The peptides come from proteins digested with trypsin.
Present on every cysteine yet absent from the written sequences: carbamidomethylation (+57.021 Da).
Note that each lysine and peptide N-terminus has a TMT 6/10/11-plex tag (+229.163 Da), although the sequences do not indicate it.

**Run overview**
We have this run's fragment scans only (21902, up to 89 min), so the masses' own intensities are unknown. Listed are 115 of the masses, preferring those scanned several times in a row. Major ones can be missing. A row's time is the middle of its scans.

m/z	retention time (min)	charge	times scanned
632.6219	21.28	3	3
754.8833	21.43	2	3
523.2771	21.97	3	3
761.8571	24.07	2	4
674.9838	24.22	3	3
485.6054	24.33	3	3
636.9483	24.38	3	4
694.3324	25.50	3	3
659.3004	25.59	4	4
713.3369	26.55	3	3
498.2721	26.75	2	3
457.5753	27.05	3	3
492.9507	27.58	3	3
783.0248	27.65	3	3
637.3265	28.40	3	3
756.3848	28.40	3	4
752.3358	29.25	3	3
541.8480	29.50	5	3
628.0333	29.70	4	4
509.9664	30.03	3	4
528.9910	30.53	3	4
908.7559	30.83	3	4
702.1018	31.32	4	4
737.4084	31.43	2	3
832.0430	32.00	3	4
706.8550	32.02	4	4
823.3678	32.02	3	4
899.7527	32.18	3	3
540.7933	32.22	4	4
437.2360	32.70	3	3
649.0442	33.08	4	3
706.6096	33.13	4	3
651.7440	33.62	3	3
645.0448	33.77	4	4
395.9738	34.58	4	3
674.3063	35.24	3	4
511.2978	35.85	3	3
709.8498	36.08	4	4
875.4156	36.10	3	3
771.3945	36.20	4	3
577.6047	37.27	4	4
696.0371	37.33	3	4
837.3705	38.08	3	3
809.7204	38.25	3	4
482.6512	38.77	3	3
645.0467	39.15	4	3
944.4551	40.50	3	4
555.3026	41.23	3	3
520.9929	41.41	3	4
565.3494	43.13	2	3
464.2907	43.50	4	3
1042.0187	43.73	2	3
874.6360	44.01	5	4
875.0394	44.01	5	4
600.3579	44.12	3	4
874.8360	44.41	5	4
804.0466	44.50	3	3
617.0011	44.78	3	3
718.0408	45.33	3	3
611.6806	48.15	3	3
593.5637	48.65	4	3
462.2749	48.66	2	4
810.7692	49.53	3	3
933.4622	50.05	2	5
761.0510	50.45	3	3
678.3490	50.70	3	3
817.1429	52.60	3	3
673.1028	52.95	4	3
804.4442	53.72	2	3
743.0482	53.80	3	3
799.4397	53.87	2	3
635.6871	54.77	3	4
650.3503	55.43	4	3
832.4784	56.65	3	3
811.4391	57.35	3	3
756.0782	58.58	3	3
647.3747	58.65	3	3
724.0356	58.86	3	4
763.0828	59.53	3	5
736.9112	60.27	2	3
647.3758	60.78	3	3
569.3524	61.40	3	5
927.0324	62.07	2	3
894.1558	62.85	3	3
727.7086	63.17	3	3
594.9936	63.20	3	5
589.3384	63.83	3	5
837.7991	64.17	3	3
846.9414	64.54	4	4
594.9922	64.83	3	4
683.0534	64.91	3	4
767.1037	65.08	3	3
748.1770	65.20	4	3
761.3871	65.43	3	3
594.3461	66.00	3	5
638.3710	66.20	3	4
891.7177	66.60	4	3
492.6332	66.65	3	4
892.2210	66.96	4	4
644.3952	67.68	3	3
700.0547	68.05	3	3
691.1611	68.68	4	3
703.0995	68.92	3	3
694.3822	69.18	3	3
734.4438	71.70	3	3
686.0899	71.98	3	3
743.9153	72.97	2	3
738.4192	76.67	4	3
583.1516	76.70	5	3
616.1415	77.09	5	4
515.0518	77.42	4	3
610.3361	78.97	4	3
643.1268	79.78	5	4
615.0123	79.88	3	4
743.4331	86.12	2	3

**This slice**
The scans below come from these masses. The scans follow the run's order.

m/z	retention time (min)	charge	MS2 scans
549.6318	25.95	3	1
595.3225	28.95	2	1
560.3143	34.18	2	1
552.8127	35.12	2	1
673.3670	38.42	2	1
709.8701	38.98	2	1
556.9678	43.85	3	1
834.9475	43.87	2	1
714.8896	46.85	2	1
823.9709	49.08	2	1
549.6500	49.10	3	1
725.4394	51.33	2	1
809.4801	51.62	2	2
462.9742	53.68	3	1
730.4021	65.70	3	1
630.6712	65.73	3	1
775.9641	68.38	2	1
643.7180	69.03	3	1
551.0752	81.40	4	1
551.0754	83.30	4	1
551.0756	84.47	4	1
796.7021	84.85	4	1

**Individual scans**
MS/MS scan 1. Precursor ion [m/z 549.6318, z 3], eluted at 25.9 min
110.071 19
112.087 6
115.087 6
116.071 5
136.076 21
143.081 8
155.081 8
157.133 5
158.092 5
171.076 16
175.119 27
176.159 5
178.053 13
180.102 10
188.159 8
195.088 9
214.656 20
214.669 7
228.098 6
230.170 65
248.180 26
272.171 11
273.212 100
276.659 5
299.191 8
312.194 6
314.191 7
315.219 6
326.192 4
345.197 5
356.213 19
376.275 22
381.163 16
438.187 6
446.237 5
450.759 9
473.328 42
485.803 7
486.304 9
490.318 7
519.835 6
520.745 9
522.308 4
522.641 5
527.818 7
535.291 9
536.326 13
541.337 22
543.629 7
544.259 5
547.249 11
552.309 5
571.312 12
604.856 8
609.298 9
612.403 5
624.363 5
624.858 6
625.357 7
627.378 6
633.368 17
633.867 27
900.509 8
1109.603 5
Leading candidate: no peptide assigned

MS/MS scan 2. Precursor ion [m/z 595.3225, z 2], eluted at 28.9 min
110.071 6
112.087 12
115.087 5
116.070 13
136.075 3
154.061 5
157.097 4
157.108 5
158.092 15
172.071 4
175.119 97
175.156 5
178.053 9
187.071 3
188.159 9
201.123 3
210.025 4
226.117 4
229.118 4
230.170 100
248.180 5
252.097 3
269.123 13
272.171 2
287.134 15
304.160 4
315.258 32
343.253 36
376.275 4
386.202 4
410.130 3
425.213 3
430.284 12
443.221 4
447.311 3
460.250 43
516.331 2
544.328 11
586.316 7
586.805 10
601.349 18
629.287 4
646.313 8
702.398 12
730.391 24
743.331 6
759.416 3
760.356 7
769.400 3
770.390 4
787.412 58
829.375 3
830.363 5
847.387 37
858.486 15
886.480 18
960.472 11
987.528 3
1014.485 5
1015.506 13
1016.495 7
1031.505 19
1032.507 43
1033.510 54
Leading candidate: ISNGEGVER - 99%
Identified fragments: 112.087 [imm R-NH3], 157.097 [int GV], 157.108 [y1-H2O], 158.092 [y1-NH3], 172.071 [int NG], 175.119 [y1], 187.071 [int GE], 201.123 [int VE-CO], 229.118 [int VE], 230.170 [whole tag], 287.134 [y2-NH3], 304.160 [y2], 315.258 [a1], 343.253 [b1], 386.202 [y3-NH3], 430.284 [b2], 443.221 [y4-NH3], 460.250 [y4], 516.331 [a3], 544.328 [b3], 586.316 [precursor-H2O²⁺], 586.805 [precursor-NH3²⁺], 601.349 [b4], 629.287 [y6-NH3], 646.313 [y6], 702.398 [a5], 730.391 [b5], 743.331 [y7-NH3], 759.416 [a6], 760.356 [y7], 769.400 [b6-H2O], 770.390 [b6-NH3], 787.412 [b6], 829.375 [y8-H2O], 830.363 [y8-NH3], 847.387 [y8], 858.486 [a7], 886.480 [b7]

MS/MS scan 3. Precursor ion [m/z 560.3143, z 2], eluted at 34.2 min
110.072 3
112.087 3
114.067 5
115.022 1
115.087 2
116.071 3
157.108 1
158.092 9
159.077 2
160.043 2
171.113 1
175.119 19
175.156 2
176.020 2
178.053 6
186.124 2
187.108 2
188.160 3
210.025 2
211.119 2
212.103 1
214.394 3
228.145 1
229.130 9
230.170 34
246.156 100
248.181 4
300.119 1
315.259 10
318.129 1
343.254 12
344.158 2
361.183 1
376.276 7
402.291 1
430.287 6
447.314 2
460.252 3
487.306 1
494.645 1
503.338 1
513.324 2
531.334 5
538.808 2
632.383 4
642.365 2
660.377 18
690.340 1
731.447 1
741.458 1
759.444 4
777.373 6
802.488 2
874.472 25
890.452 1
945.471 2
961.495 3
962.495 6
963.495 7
Leading candidate: ISTEVDAR - 99%
Identified fragments: 112.087 [imm R-NH3], 157.108 [y1-H2O], 158.092 [y1-NH3], 175.119 [y1], 228.145 [y2-H2O], 229.130 [y2-NH3], 230.170 [whole tag], 246.156 [y2], 300.119 [int STE-H2O], 315.259 [a1], 318.129 [int STE], 343.254 [b1], 344.158 [y3-NH3], 361.183 [y3], 402.291 [a2], 430.287 [b2], 460.252 [y4], 503.338 [a3], 513.324 [b3-H2O], 531.334 [b3], 632.383 [a4], 642.365 [b4-H2O], 660.377 [b4], 690.340 [y6], 731.447 [a5], 759.444 [b5], 777.373 [y7], 874.472 [b6]

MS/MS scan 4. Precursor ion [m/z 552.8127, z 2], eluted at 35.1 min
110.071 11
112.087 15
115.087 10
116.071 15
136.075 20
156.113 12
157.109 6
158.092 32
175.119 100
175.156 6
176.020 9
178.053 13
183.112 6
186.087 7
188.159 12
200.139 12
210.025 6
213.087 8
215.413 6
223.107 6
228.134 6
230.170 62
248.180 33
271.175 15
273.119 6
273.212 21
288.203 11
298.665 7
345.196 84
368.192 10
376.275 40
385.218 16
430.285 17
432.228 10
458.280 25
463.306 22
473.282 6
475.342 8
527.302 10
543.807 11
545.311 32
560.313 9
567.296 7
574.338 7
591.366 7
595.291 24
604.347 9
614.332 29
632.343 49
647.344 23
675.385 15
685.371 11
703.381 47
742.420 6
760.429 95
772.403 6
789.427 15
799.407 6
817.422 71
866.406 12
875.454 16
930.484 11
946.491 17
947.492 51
Leading candidate: DISSANLR - 99%
Identified fragments: 112.087 [imm R-NH3], 157.109 [y1-H2O], 158.092 [y1-NH3], 175.119 [y1], 186.087 [int AN], 200.139 [int NL-CO], 228.134 [int NL], 230.170 [whole tag], 271.175 [y2-NH3], 273.119 [int SAN], 288.203 [y2], 345.196 [b1], 385.218 [y3-NH3], 430.285 [a2], 458.280 [b2], 473.282 [y4], 527.302 [b3-H2O], 543.807 [precursor-H2O²⁺], 545.311 [b3], 560.313 [y5], 604.347 [a4], 614.332 [b4-H2O], 632.343 [b4], 647.344 [y6], 675.385 [a5], 685.371 [b5-H2O], 703.381 [b5], 742.420 [y7-H2O], 760.429 [y7], 789.427 [a6], 799.407 [b6-H2O], 817.422 [b6]

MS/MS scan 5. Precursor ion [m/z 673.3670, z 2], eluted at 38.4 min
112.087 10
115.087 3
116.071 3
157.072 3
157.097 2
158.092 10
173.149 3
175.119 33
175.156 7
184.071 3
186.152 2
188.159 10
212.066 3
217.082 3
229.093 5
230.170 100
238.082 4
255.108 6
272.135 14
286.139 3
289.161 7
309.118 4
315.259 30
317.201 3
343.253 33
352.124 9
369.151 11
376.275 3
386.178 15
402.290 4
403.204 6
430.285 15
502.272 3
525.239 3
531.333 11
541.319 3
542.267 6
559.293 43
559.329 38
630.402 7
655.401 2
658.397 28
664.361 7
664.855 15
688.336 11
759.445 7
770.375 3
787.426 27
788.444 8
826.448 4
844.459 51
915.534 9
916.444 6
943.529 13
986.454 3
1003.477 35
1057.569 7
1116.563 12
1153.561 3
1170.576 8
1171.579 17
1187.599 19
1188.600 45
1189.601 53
Leading candidate: LSEVEGVNNR - 99%
Identified fragments: 112.087 [imm R-NH3], 157.097 [int GV], 158.092 [y1-NH3], 175.119 [y1], 217.082 [int SE], 229.093 [int NN], 230.170 [whole tag], 272.135 [y2-NH3], 286.139 [int VEG], 289.161 [y2], 315.259 [a1], 343.253 [b1], 386.178 [y3-NH3], 402.290 [a2], 403.204 [y3], 430.285 [b2], 502.272 [y4], 531.333 [a3], 541.319 [b3-H2O], 542.267 [y5-NH3], 559.293 [y5], 559.329 [b3], 630.402 [a4], 658.397 [b4], 664.361 [precursor-H2O²⁺], 664.855 [precursor-NH3²⁺], 688.336 [y6], 770.375 [y7-NH3], 826.448 [b6-H2O], 844.459 [b6], 915.534 [a7], 916.444 [y8], 943.529 [b7], 986.454 [y9-NH3], 1003.477 [y9], 1057.569 [b8]

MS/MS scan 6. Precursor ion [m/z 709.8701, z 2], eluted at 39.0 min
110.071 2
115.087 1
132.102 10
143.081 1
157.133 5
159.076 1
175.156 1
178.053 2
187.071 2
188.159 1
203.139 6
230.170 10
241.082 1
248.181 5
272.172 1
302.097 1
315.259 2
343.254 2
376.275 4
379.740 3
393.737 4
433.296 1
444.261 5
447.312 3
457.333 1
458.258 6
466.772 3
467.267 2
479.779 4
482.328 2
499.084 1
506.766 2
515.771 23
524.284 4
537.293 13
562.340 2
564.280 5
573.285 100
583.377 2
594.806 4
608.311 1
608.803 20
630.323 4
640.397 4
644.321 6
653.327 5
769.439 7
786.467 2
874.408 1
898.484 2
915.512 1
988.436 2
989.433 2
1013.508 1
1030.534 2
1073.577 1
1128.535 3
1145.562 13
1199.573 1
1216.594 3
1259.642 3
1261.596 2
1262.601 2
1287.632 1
Leading candidate: IRTGEEDDAAI - 99%
Identified fragments: 115.087 [int AA-CO], 132.102 [y1], 143.081 [int AA], 159.076 [int TG], 187.071 [int GE], 203.139 [y2], 230.170 [whole tag], 302.097 [int DDA], 315.259 [a1], 343.254 [b1], 393.737 [b5²⁺], 458.258 [b6²⁺], 482.328 [b2-NH3], 506.766 [b7-H2O²⁺], 515.771 [b7²⁺], 564.280 [b8-H2O²⁺], 573.285 [b8²⁺], 583.377 [b3-NH3], 608.803 [b9²⁺], 640.397 [b4-NH3], 644.321 [b10²⁺], 769.439 [b5-NH3], 786.467 [b5], 898.484 [b6-NH3], 915.512 [b6], 1013.508 [b7-NH3], 1030.534 [b7], 1128.535 [b8-NH3], 1145.562 [b8], 1199.573 [b9-NH3], 1216.594 [b9], 1259.642 [a10], 1287.632 [b10]

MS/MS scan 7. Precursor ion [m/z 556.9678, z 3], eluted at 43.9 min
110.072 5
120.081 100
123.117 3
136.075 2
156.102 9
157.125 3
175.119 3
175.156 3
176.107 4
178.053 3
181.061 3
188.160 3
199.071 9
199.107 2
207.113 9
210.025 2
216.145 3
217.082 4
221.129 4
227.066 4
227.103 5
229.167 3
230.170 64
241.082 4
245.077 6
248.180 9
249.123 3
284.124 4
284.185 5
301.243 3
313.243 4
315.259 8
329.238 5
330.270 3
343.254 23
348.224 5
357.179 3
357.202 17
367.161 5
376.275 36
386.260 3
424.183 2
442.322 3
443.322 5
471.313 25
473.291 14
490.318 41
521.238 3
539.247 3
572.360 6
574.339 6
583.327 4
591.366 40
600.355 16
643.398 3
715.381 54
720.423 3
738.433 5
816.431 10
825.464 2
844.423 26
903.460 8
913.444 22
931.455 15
Leading candidate: LQEDESFTNK - 99%
Identified fragments: 120.081 [imm F], 199.071 [int ES-H2O], 217.082 [int ES], 221.129 [int FT-CO], 227.066 [int ED-H2O], 230.170 [whole tag], 245.077 [int ED], 249.123 [int FT], 315.259 [a1], 343.254 [b1], 376.275 [y1], 443.322 [a2], 471.313 [b2], 473.291 [y2-NH3], 490.318 [y2], 572.360 [a3], 574.339 [y3-NH3], 583.327 [b3-NH3], 591.366 [y3], 600.355 [b3], 715.381 [b4], 720.423 [y4-H2O], 738.433 [y4], 816.431 [a5], 825.464 [y5], 844.423 [b5], 903.460 [a6], 913.444 [b6-H2O], 931.455 [b6]

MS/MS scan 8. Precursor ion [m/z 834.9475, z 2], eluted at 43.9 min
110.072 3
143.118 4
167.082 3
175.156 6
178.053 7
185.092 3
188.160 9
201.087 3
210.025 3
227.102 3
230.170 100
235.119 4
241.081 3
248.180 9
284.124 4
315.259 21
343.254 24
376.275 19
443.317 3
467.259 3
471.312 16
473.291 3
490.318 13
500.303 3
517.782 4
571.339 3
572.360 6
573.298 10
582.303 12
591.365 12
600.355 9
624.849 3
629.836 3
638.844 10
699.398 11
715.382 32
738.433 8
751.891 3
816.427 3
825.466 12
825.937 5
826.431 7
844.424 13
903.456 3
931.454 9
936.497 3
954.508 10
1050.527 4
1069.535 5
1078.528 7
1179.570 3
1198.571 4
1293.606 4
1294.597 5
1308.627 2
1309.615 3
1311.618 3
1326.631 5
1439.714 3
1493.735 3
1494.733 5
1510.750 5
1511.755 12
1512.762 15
Same neutral mass as scan 7, in a different charge state and at about the same time. The peaks in common include that scan's b4, b5, b6, y1, y2, y3, y4 and y5.
Leading candidate: LQEDESFTNK - 99%
Identified fragments: 230.170 [whole tag], 315.259 [a1], 343.254 [b1], 376.275 [y1], 443.317 [a2], 471.312 [b2], 473.291 [y2-NH3], 490.318 [y2], 572.360 [a3], 591.365 [y3], 600.355 [b3], 715.382 [b4], 738.433 [y4], 816.427 [a5], 825.466 [y5], 825.937 [precursor-H2O²⁺], 826.431 [precursor-NH3²⁺], 844.424 [b5], 903.456 [a6], 931.454 [b6], 936.497 [y6-H2O], 954.508 [y6], 1050.527 [a7], 1069.535 [y7], 1078.528 [b7], 1179.570 [b8], 1198.571 [y8], 1293.606 [b9], 1308.627 [y9-H2O], 1309.615 [y9-NH3], 1326.631 [y9]

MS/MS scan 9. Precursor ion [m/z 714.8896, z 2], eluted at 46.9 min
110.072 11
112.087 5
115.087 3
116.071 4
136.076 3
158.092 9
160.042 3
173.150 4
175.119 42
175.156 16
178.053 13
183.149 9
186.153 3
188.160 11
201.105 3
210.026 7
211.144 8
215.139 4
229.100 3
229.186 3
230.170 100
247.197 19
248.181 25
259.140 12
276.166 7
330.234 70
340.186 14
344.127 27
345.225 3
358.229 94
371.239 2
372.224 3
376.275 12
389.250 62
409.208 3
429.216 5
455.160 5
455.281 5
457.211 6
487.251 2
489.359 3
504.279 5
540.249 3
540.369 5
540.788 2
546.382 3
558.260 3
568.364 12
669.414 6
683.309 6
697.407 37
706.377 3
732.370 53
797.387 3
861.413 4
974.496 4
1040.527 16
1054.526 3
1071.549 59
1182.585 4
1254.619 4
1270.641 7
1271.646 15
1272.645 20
Leading candidate: QPLEPMDITR - 99%
Identified fragments: 112.087 [imm R-NH3], 158.092 [y1-NH3], 175.119 [y1], 183.149 [int PL-CO], 201.105 [int PM-CO], 211.144 [int PL], 215.139 [int IT], 229.100 [int PM], 230.170 [whole tag], 259.140 [y2-NH3], 276.166 [y2], 330.234 [a1], 340.186 [int PLE], 344.127 [int PMD], 358.229 [b1], 371.239 [y3-H2O], 372.224 [y3-NH3], 389.250 [y3], 455.281 [b2], 457.211 [int PMDI], 487.251 [y4-NH3], 504.279 [y4], 540.369 [a3], 558.260 [int PMDIT], 568.364 [b3], 669.414 [a4], 683.309 [int PLEPMD], 697.407 [b4], 706.377 [precursor-NH3²⁺], 732.370 [y6], 861.413 [y7], 974.496 [y8], 1040.527 [b7], 1054.526 [y9-NH3], 1071.549 [y9]

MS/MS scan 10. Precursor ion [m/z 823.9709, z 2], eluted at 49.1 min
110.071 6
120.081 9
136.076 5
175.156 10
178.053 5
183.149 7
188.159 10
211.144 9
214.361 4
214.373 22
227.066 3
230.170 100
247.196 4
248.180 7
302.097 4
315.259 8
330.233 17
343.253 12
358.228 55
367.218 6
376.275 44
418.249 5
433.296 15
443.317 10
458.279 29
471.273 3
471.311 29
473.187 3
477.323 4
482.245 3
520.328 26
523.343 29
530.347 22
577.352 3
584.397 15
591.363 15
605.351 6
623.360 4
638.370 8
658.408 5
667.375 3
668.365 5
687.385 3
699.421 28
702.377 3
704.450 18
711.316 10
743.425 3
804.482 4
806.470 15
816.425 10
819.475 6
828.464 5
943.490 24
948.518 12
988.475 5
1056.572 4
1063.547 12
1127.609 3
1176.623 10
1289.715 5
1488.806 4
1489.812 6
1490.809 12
Leading candidate: QIIDEDLASGK - 99%
Identified fragments: 230.170 [whole tag], 330.233 [a1], 358.228 [b1], 376.275 [y1], 433.296 [y2], 443.317 [a2], 471.311 [b2], 473.187 [int IDED], 520.328 [y3], 584.397 [b3], 591.363 [y4], 699.421 [b4], 704.450 [y5], 819.475 [y6], 828.464 [b5], 943.490 [b6], 948.518 [y7], 1056.572 [b7], 1063.547 [y8], 1127.609 [b8], 1176.623 [y9], 1289.715 [y10]

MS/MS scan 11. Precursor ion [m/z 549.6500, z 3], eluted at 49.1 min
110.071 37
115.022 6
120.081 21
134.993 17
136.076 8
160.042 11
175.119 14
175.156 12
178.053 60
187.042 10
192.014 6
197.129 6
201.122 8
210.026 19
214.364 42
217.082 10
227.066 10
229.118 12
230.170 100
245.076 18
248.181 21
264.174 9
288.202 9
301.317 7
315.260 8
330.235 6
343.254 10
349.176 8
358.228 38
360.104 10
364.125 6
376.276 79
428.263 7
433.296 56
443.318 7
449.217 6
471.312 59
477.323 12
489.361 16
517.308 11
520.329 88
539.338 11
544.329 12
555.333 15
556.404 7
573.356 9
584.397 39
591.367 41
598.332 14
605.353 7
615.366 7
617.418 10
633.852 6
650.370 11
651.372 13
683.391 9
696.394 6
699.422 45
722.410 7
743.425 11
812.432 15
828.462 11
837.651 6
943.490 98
Same neutral mass as scan 10, in a different charge state and at about the same time. The peaks in common include that scan's b3, b4, b5, b6, y1, y2, y3 and y4.
Leading candidate: QIIDEDLASGK - 99%
Identified fragments: 201.122 [int ID-CO], 217.082 [int DE-CO], 227.066 [int DE-H2O], 229.118 [int ID], 230.170 [whole tag], 245.076 [int DE], 330.235 [a1], 358.228 [b1], 360.104 [int DED], 376.276 [y1], 433.296 [y2], 443.318 [a2], 471.312 [b2], 520.329 [y3], 556.404 [a3], 573.356 [y4-H2O], 584.397 [b3], 591.367 [y4], 699.422 [b4], 828.462 [b5], 943.490 [b6]

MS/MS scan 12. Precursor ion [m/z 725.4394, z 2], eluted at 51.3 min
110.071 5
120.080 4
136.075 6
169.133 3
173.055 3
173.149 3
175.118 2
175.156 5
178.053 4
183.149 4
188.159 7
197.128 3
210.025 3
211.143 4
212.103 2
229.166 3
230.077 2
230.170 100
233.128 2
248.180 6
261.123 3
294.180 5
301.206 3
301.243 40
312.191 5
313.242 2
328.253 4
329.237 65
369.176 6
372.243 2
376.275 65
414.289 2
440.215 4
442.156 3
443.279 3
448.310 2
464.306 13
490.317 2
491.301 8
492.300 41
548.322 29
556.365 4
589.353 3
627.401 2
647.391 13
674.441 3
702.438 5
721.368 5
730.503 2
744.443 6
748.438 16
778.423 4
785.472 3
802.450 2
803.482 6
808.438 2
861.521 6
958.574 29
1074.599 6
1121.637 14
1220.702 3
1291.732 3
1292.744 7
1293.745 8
Leading candidate: VYPLTVGDK - 99%
Identified fragments: 136.075 [imm Y], 173.055 [int GD], 183.149 [int PL-CO], 211.143 [int PL], 230.170 [whole tag], 233.128 [int YP-CO], 261.123 [int YP], 294.180 [int PLT-H2O], 301.243 [a1], 312.191 [int PLT], 329.237 [b1], 376.275 [y1], 464.306 [a2], 491.301 [y2], 492.300 [b2], 548.322 [y3], 589.353 [b3], 647.391 [y4], 674.441 [a4], 702.438 [b4], 748.438 [y5], 785.472 [b5-H2O], 803.482 [b5], 861.521 [y6], 958.574 [y7], 1074.599 [b8], 1121.637 [y8]

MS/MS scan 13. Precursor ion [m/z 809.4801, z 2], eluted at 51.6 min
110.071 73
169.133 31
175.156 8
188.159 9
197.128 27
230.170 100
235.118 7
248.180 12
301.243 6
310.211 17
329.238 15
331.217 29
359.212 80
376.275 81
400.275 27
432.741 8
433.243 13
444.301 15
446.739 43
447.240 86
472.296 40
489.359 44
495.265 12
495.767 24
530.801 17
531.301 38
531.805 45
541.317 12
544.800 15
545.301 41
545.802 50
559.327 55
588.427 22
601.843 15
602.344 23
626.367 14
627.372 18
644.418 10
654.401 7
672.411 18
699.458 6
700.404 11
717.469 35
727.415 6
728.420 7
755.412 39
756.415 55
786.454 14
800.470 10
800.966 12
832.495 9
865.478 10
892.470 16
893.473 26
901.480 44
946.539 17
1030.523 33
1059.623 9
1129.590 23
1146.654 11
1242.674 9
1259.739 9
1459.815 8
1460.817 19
Leading candidate: ELSINDEVIK - 99%
Identified fragments: 230.170 [whole tag], 331.217 [a1], 359.212 [b1], 376.275 [y1], 444.301 [a2], 472.296 [b2], 489.359 [y2], 541.317 [b3-H2O], 559.327 [b3], 588.427 [y3], 644.418 [a4], 654.401 [b4-H2O], 672.411 [b4], 699.458 [y4-H2O], 717.469 [y4], 786.454 [b5], 800.470 [precursor-H2O²⁺], 800.966 [precursor-NH3²⁺], 832.495 [y5], 901.480 [b6], 946.539 [y6], 1030.523 [b7], 1059.623 [y7], 1129.590 [b8], 1146.654 [y8], 1242.674 [b9], 1259.739 [y9]

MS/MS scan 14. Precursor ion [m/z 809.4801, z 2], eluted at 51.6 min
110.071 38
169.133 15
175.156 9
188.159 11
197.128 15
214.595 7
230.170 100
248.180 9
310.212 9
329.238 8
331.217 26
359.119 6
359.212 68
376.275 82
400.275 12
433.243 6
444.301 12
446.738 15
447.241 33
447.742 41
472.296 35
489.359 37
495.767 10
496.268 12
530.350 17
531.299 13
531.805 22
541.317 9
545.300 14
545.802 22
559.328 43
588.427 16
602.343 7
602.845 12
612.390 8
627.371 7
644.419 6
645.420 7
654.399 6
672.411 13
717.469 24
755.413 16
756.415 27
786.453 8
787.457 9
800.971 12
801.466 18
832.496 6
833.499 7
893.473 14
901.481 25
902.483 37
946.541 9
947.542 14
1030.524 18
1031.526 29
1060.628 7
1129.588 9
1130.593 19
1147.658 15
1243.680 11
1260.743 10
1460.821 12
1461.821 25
Same precursor as scan 13 and at about the same time. Shared peaks include scan 13's b7, b8, y1, y2, y3, y4, y5 and y6.
Leading candidate: ELSINDEVIK - 99%
Identified fragments: 230.170 [whole tag], 331.217 [a1], 359.119 [int NDE], 359.212 [b1], 376.275 [y1], 444.301 [a2], 472.296 [b2], 489.359 [y2], 541.317 [b3-H2O], 559.328 [b3], 588.427 [y3], 644.419 [a4], 654.399 [b4-H2O], 672.411 [b4], 717.469 [y4], 786.453 [b5], 832.496 [y5], 901.481 [b6], 946.541 [y6], 1030.524 [b7], 1129.588 [b8]

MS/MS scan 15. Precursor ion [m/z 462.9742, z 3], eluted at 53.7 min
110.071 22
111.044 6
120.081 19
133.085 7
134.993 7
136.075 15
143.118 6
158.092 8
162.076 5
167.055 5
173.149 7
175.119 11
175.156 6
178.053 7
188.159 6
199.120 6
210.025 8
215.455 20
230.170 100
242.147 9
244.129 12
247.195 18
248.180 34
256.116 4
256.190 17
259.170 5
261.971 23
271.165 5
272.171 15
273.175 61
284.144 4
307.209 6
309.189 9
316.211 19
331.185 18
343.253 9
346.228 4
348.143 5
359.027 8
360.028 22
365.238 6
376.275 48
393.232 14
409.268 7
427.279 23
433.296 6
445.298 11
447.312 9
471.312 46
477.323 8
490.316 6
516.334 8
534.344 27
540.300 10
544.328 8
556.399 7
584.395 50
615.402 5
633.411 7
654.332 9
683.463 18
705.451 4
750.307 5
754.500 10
Leading candidate: LQLVAVGTK - 99%
Identified fragments: 230.170 [whole tag], 343.253 [b1], 376.275 [y1], 471.312 [b2], 477.323 [y2], 516.334 [y3-H2O], 534.344 [y3], 556.399 [a3], 584.395 [b3], 615.402 [y4-H2O], 633.411 [y4], 683.463 [b4], 754.500 [b5]

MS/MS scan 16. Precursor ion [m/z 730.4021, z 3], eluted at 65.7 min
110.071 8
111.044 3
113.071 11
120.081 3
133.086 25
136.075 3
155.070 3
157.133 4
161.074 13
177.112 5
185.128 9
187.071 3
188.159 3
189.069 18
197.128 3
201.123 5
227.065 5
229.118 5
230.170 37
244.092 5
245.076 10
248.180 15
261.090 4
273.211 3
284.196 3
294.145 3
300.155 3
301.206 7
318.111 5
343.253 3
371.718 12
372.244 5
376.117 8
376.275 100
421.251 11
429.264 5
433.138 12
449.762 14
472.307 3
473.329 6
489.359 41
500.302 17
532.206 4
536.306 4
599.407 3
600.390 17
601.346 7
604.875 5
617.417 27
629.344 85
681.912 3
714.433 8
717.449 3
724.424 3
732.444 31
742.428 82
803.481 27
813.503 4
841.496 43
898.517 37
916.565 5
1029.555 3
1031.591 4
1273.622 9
Leading candidate: AAGAELVGMEDLADQIK - 99%
Identified fragments: 157.133 [int LA-CO], 161.074 [int GM-CO], 185.128 [int LA], 187.071 [int AD], 189.069 [int GM], 201.123 [int DL-CO], 227.065 [int ED-H2O], 229.118 [int DL], 230.170 [whole tag], 244.092 [int DQ], 245.076 [int ED], 261.090 [int ME], 273.211 [a1], 300.155 [int DLA], 301.206 [b1], 318.111 [int GME], 372.244 [b2], 376.117 [int MED], 376.275 [y1], 429.264 [b3], 433.138 [int GMED], 472.307 [a4], 489.359 [y2], 500.302 [b4], 599.407 [y3-H2O], 600.390 [y3-NH3], 601.346 [a5], 617.417 [y3], 629.344 [b5], 714.433 [y4-H2O], 724.424 [b6-H2O], 732.444 [y4], 742.428 [b6], 803.481 [y5], 813.503 [a7], 841.496 [b7], 898.517 [b8], 916.565 [y6], 1029.555 [b9], 1031.591 [y7], 1273.622 [b11]

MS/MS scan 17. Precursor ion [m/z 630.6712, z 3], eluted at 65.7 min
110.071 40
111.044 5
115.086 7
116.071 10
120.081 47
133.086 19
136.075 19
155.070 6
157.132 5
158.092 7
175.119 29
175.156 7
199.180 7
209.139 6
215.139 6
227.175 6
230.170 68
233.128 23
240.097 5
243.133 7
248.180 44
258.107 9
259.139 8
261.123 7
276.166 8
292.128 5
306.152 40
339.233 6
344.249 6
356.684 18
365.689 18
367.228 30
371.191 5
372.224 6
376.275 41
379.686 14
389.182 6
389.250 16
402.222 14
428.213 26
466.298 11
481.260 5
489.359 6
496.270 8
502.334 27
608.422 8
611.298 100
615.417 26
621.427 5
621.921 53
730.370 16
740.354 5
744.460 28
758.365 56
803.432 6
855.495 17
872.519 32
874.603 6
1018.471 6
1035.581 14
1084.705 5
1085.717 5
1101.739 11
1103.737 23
Leading candidate: HEDFPYQEILLTR - 99%
Identified fragments: 110.071 [imm H], 120.081 [imm F], 136.075 [imm Y], 158.092 [y1-NH3], 175.119 [y1], 199.180 [int IL-CO], 215.139 [int LT], 227.175 [int IL], 230.170 [whole tag], 233.128 [int PY-CO], 240.097 [int QE-H2O], 243.133 [int EI], 258.107 [int QE], 259.139 [y2-NH3], 261.123 [int PY], 276.166 [y2], 292.128 [int YQ], 306.152 [b3²⁺], 339.233 [a1], 367.228 [b1], 371.191 [int QEI], 372.224 [y3-NH3], 379.686 [b4²⁺], 389.182 [int PYQ], 389.250 [y3], 428.213 [b5²⁺], 496.270 [b2], 502.334 [y4], 611.298 [b3], 615.417 [y5], 730.370 [a4], 740.354 [b4-H2O], 744.460 [y6], 758.365 [b4], 855.495 [y7-NH3], 872.519 [y7], 1035.581 [y8]

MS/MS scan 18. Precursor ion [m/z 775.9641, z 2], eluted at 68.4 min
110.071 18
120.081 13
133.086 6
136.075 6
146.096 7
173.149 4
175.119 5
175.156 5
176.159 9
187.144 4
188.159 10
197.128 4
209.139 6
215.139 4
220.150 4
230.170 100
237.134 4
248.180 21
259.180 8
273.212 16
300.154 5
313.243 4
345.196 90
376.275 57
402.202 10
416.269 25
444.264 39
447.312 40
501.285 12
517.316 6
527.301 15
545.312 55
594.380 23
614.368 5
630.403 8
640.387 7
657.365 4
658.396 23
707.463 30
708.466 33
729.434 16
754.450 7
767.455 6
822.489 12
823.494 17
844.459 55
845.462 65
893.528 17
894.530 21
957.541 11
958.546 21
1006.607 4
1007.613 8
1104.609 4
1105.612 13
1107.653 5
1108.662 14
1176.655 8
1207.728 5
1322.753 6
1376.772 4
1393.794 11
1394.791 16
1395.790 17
Leading candidate: DVTIADLFAK - 99%
Identified fragments: 120.081 [imm F], 187.144 [int TI-CO], 197.128 [int TI-H2O], 215.139 [int TI], 230.170 [whole tag], 300.154 [int IAD], 345.196 [b1], 376.275 [y1], 416.269 [a2], 444.264 [b2], 447.312 [y2], 517.316 [a3], 527.301 [b3-H2O], 545.312 [b3], 594.380 [y3], 630.403 [a4], 640.387 [b4-H2O], 658.396 [b4], 707.463 [y4], 729.434 [b5], 767.455 [precursor-NH3²⁺], 822.489 [y5], 844.459 [b6], 893.528 [y6], 957.541 [b7], 1006.607 [y7], 1104.609 [b8], 1107.653 [y8]

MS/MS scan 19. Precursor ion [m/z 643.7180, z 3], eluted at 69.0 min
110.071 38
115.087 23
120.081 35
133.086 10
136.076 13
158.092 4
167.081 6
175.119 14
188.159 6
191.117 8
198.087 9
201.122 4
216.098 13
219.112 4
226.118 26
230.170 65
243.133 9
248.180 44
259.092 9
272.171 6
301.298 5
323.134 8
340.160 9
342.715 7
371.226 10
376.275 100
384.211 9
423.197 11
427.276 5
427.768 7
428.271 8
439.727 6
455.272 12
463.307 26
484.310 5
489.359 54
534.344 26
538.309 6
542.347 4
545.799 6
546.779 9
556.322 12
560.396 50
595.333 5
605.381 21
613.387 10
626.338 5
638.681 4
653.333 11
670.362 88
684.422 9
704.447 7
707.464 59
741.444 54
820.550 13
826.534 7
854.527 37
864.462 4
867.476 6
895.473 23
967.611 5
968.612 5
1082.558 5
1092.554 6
Leading candidate: VVGGAAGLIEEVAASK - 99%
Identified fragments: 230.170 [whole tag], 376.275 [y1], 463.307 [y2], 534.344 [y3], 538.309 [y8²⁺], 542.347 [b4], 605.381 [y4], 613.387 [b5], 684.422 [b6], 704.447 [y5], 741.444 [b7], 826.534 [a8], 854.527 [b8], 967.611 [b9], 968.612 [b9 iso1]

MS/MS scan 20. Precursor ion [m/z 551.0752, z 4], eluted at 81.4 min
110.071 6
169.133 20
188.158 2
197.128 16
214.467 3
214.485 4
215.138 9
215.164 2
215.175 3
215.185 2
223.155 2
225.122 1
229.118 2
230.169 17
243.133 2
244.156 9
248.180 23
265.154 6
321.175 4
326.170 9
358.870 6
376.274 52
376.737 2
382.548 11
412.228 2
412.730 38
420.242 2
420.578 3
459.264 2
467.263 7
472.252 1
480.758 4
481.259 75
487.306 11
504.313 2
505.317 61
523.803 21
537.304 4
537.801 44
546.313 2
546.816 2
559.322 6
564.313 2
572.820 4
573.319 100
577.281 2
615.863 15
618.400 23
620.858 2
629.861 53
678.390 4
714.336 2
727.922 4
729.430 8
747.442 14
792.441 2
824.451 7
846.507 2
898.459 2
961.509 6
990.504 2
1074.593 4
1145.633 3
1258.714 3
Leading candidate: AVSDADRQRILELEK - 55%; else none of these - 45%
Identified fragments: 230.169 [whole tag], 244.156 [y2-H2O²⁺], 376.274 [y1], 487.306 [b3], 505.317 [y2], 546.816 [precursor-NH3⁴⁺], 618.400 [y3], 727.922 [b11²⁺], 729.430 [y4-H2O], 747.442 [y4], 792.441 [b12²⁺]

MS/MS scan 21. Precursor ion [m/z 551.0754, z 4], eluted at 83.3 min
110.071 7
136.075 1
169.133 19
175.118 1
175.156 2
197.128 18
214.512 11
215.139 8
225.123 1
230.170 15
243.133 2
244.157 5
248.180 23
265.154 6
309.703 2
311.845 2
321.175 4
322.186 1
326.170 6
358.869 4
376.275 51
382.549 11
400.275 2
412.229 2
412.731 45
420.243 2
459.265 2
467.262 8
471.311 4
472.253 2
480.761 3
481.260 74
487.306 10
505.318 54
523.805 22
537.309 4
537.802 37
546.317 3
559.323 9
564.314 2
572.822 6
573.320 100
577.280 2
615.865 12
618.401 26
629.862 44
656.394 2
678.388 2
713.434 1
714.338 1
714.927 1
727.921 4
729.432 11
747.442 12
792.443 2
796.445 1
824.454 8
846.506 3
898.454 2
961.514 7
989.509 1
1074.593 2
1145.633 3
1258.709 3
Leading candidate: AVSDADRQRILELEK - 60%; else none of these - 40%
Identified fragments: 230.170 [whole tag], 244.157 [y2-H2O²⁺], 309.703 [y3²⁺], 376.275 [y1], 400.275 [b2], 487.306 [b3], 505.318 [y2], 618.401 [y3], 727.921 [b11²⁺], 729.432 [y4-H2O], 747.442 [y4], 792.443 [b12²⁺]

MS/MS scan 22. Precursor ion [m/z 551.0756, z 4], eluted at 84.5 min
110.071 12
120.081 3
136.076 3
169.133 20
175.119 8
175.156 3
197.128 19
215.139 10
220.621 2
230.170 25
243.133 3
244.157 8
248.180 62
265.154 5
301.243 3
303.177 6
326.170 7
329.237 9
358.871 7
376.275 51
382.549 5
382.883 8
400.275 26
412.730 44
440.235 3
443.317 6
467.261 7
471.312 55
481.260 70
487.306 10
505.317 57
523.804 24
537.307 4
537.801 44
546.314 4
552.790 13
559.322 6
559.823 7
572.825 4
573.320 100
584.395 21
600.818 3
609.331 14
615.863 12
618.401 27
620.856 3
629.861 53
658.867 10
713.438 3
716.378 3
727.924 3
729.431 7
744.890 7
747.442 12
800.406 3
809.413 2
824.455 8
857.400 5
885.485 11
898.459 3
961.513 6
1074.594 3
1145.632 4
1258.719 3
Leading candidate: AVSDADRQRILELEK - 70%; else none of these - 30%
Identified fragments: 230.170 [whole tag], 244.157 [y2-H2O²⁺], 376.275 [y1], 400.275 [b2], 487.306 [b3], 505.317 [y2], 609.331 [b14³⁺], 618.401 [y3], 729.431 [y4-H2O], 747.442 [y4]

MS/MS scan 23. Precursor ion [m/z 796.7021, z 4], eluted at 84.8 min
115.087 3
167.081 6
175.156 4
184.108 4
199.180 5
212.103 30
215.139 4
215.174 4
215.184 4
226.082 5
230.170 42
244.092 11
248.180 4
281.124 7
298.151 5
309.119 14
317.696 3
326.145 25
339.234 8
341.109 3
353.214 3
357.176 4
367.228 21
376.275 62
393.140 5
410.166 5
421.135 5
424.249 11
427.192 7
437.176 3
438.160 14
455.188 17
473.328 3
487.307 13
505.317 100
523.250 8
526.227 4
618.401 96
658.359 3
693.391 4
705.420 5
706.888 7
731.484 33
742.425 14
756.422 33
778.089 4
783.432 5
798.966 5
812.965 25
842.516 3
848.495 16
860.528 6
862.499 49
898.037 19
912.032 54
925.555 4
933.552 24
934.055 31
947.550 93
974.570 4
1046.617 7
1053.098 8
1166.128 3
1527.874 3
Leading candidate: not identified

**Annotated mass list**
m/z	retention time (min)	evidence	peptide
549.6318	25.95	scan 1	not assigned
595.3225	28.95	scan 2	ISNGEGVER
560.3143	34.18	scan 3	ISTEVDAR
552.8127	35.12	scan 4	DISSANLR
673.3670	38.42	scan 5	LSEVEGVNNR
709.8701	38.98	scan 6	IRTGEEDDAAI
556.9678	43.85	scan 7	LQEDESFTNK
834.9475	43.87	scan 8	LQEDESFTNK
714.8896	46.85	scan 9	QPLEPMDITR
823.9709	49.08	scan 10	QIIDEDLASGK
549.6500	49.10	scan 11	QIIDEDLASGK
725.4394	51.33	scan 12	VYPLTVGDK
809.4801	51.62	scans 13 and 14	ELSINDEVIK
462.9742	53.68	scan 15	LQLVAVGTK
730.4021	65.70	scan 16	AAGAELVGMEDLADQIK
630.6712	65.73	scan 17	HEDFPYQEILLTR
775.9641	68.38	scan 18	DVTIADLFAK
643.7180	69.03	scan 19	VVGGAAGLIEEVAASK
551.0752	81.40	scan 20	AVSDADRQRILELEK (uncertain)
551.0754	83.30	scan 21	AVSDADRQRILELEK (uncertain)
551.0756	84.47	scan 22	AVSDADRQRILELEK (uncertain)
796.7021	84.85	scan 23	not assigned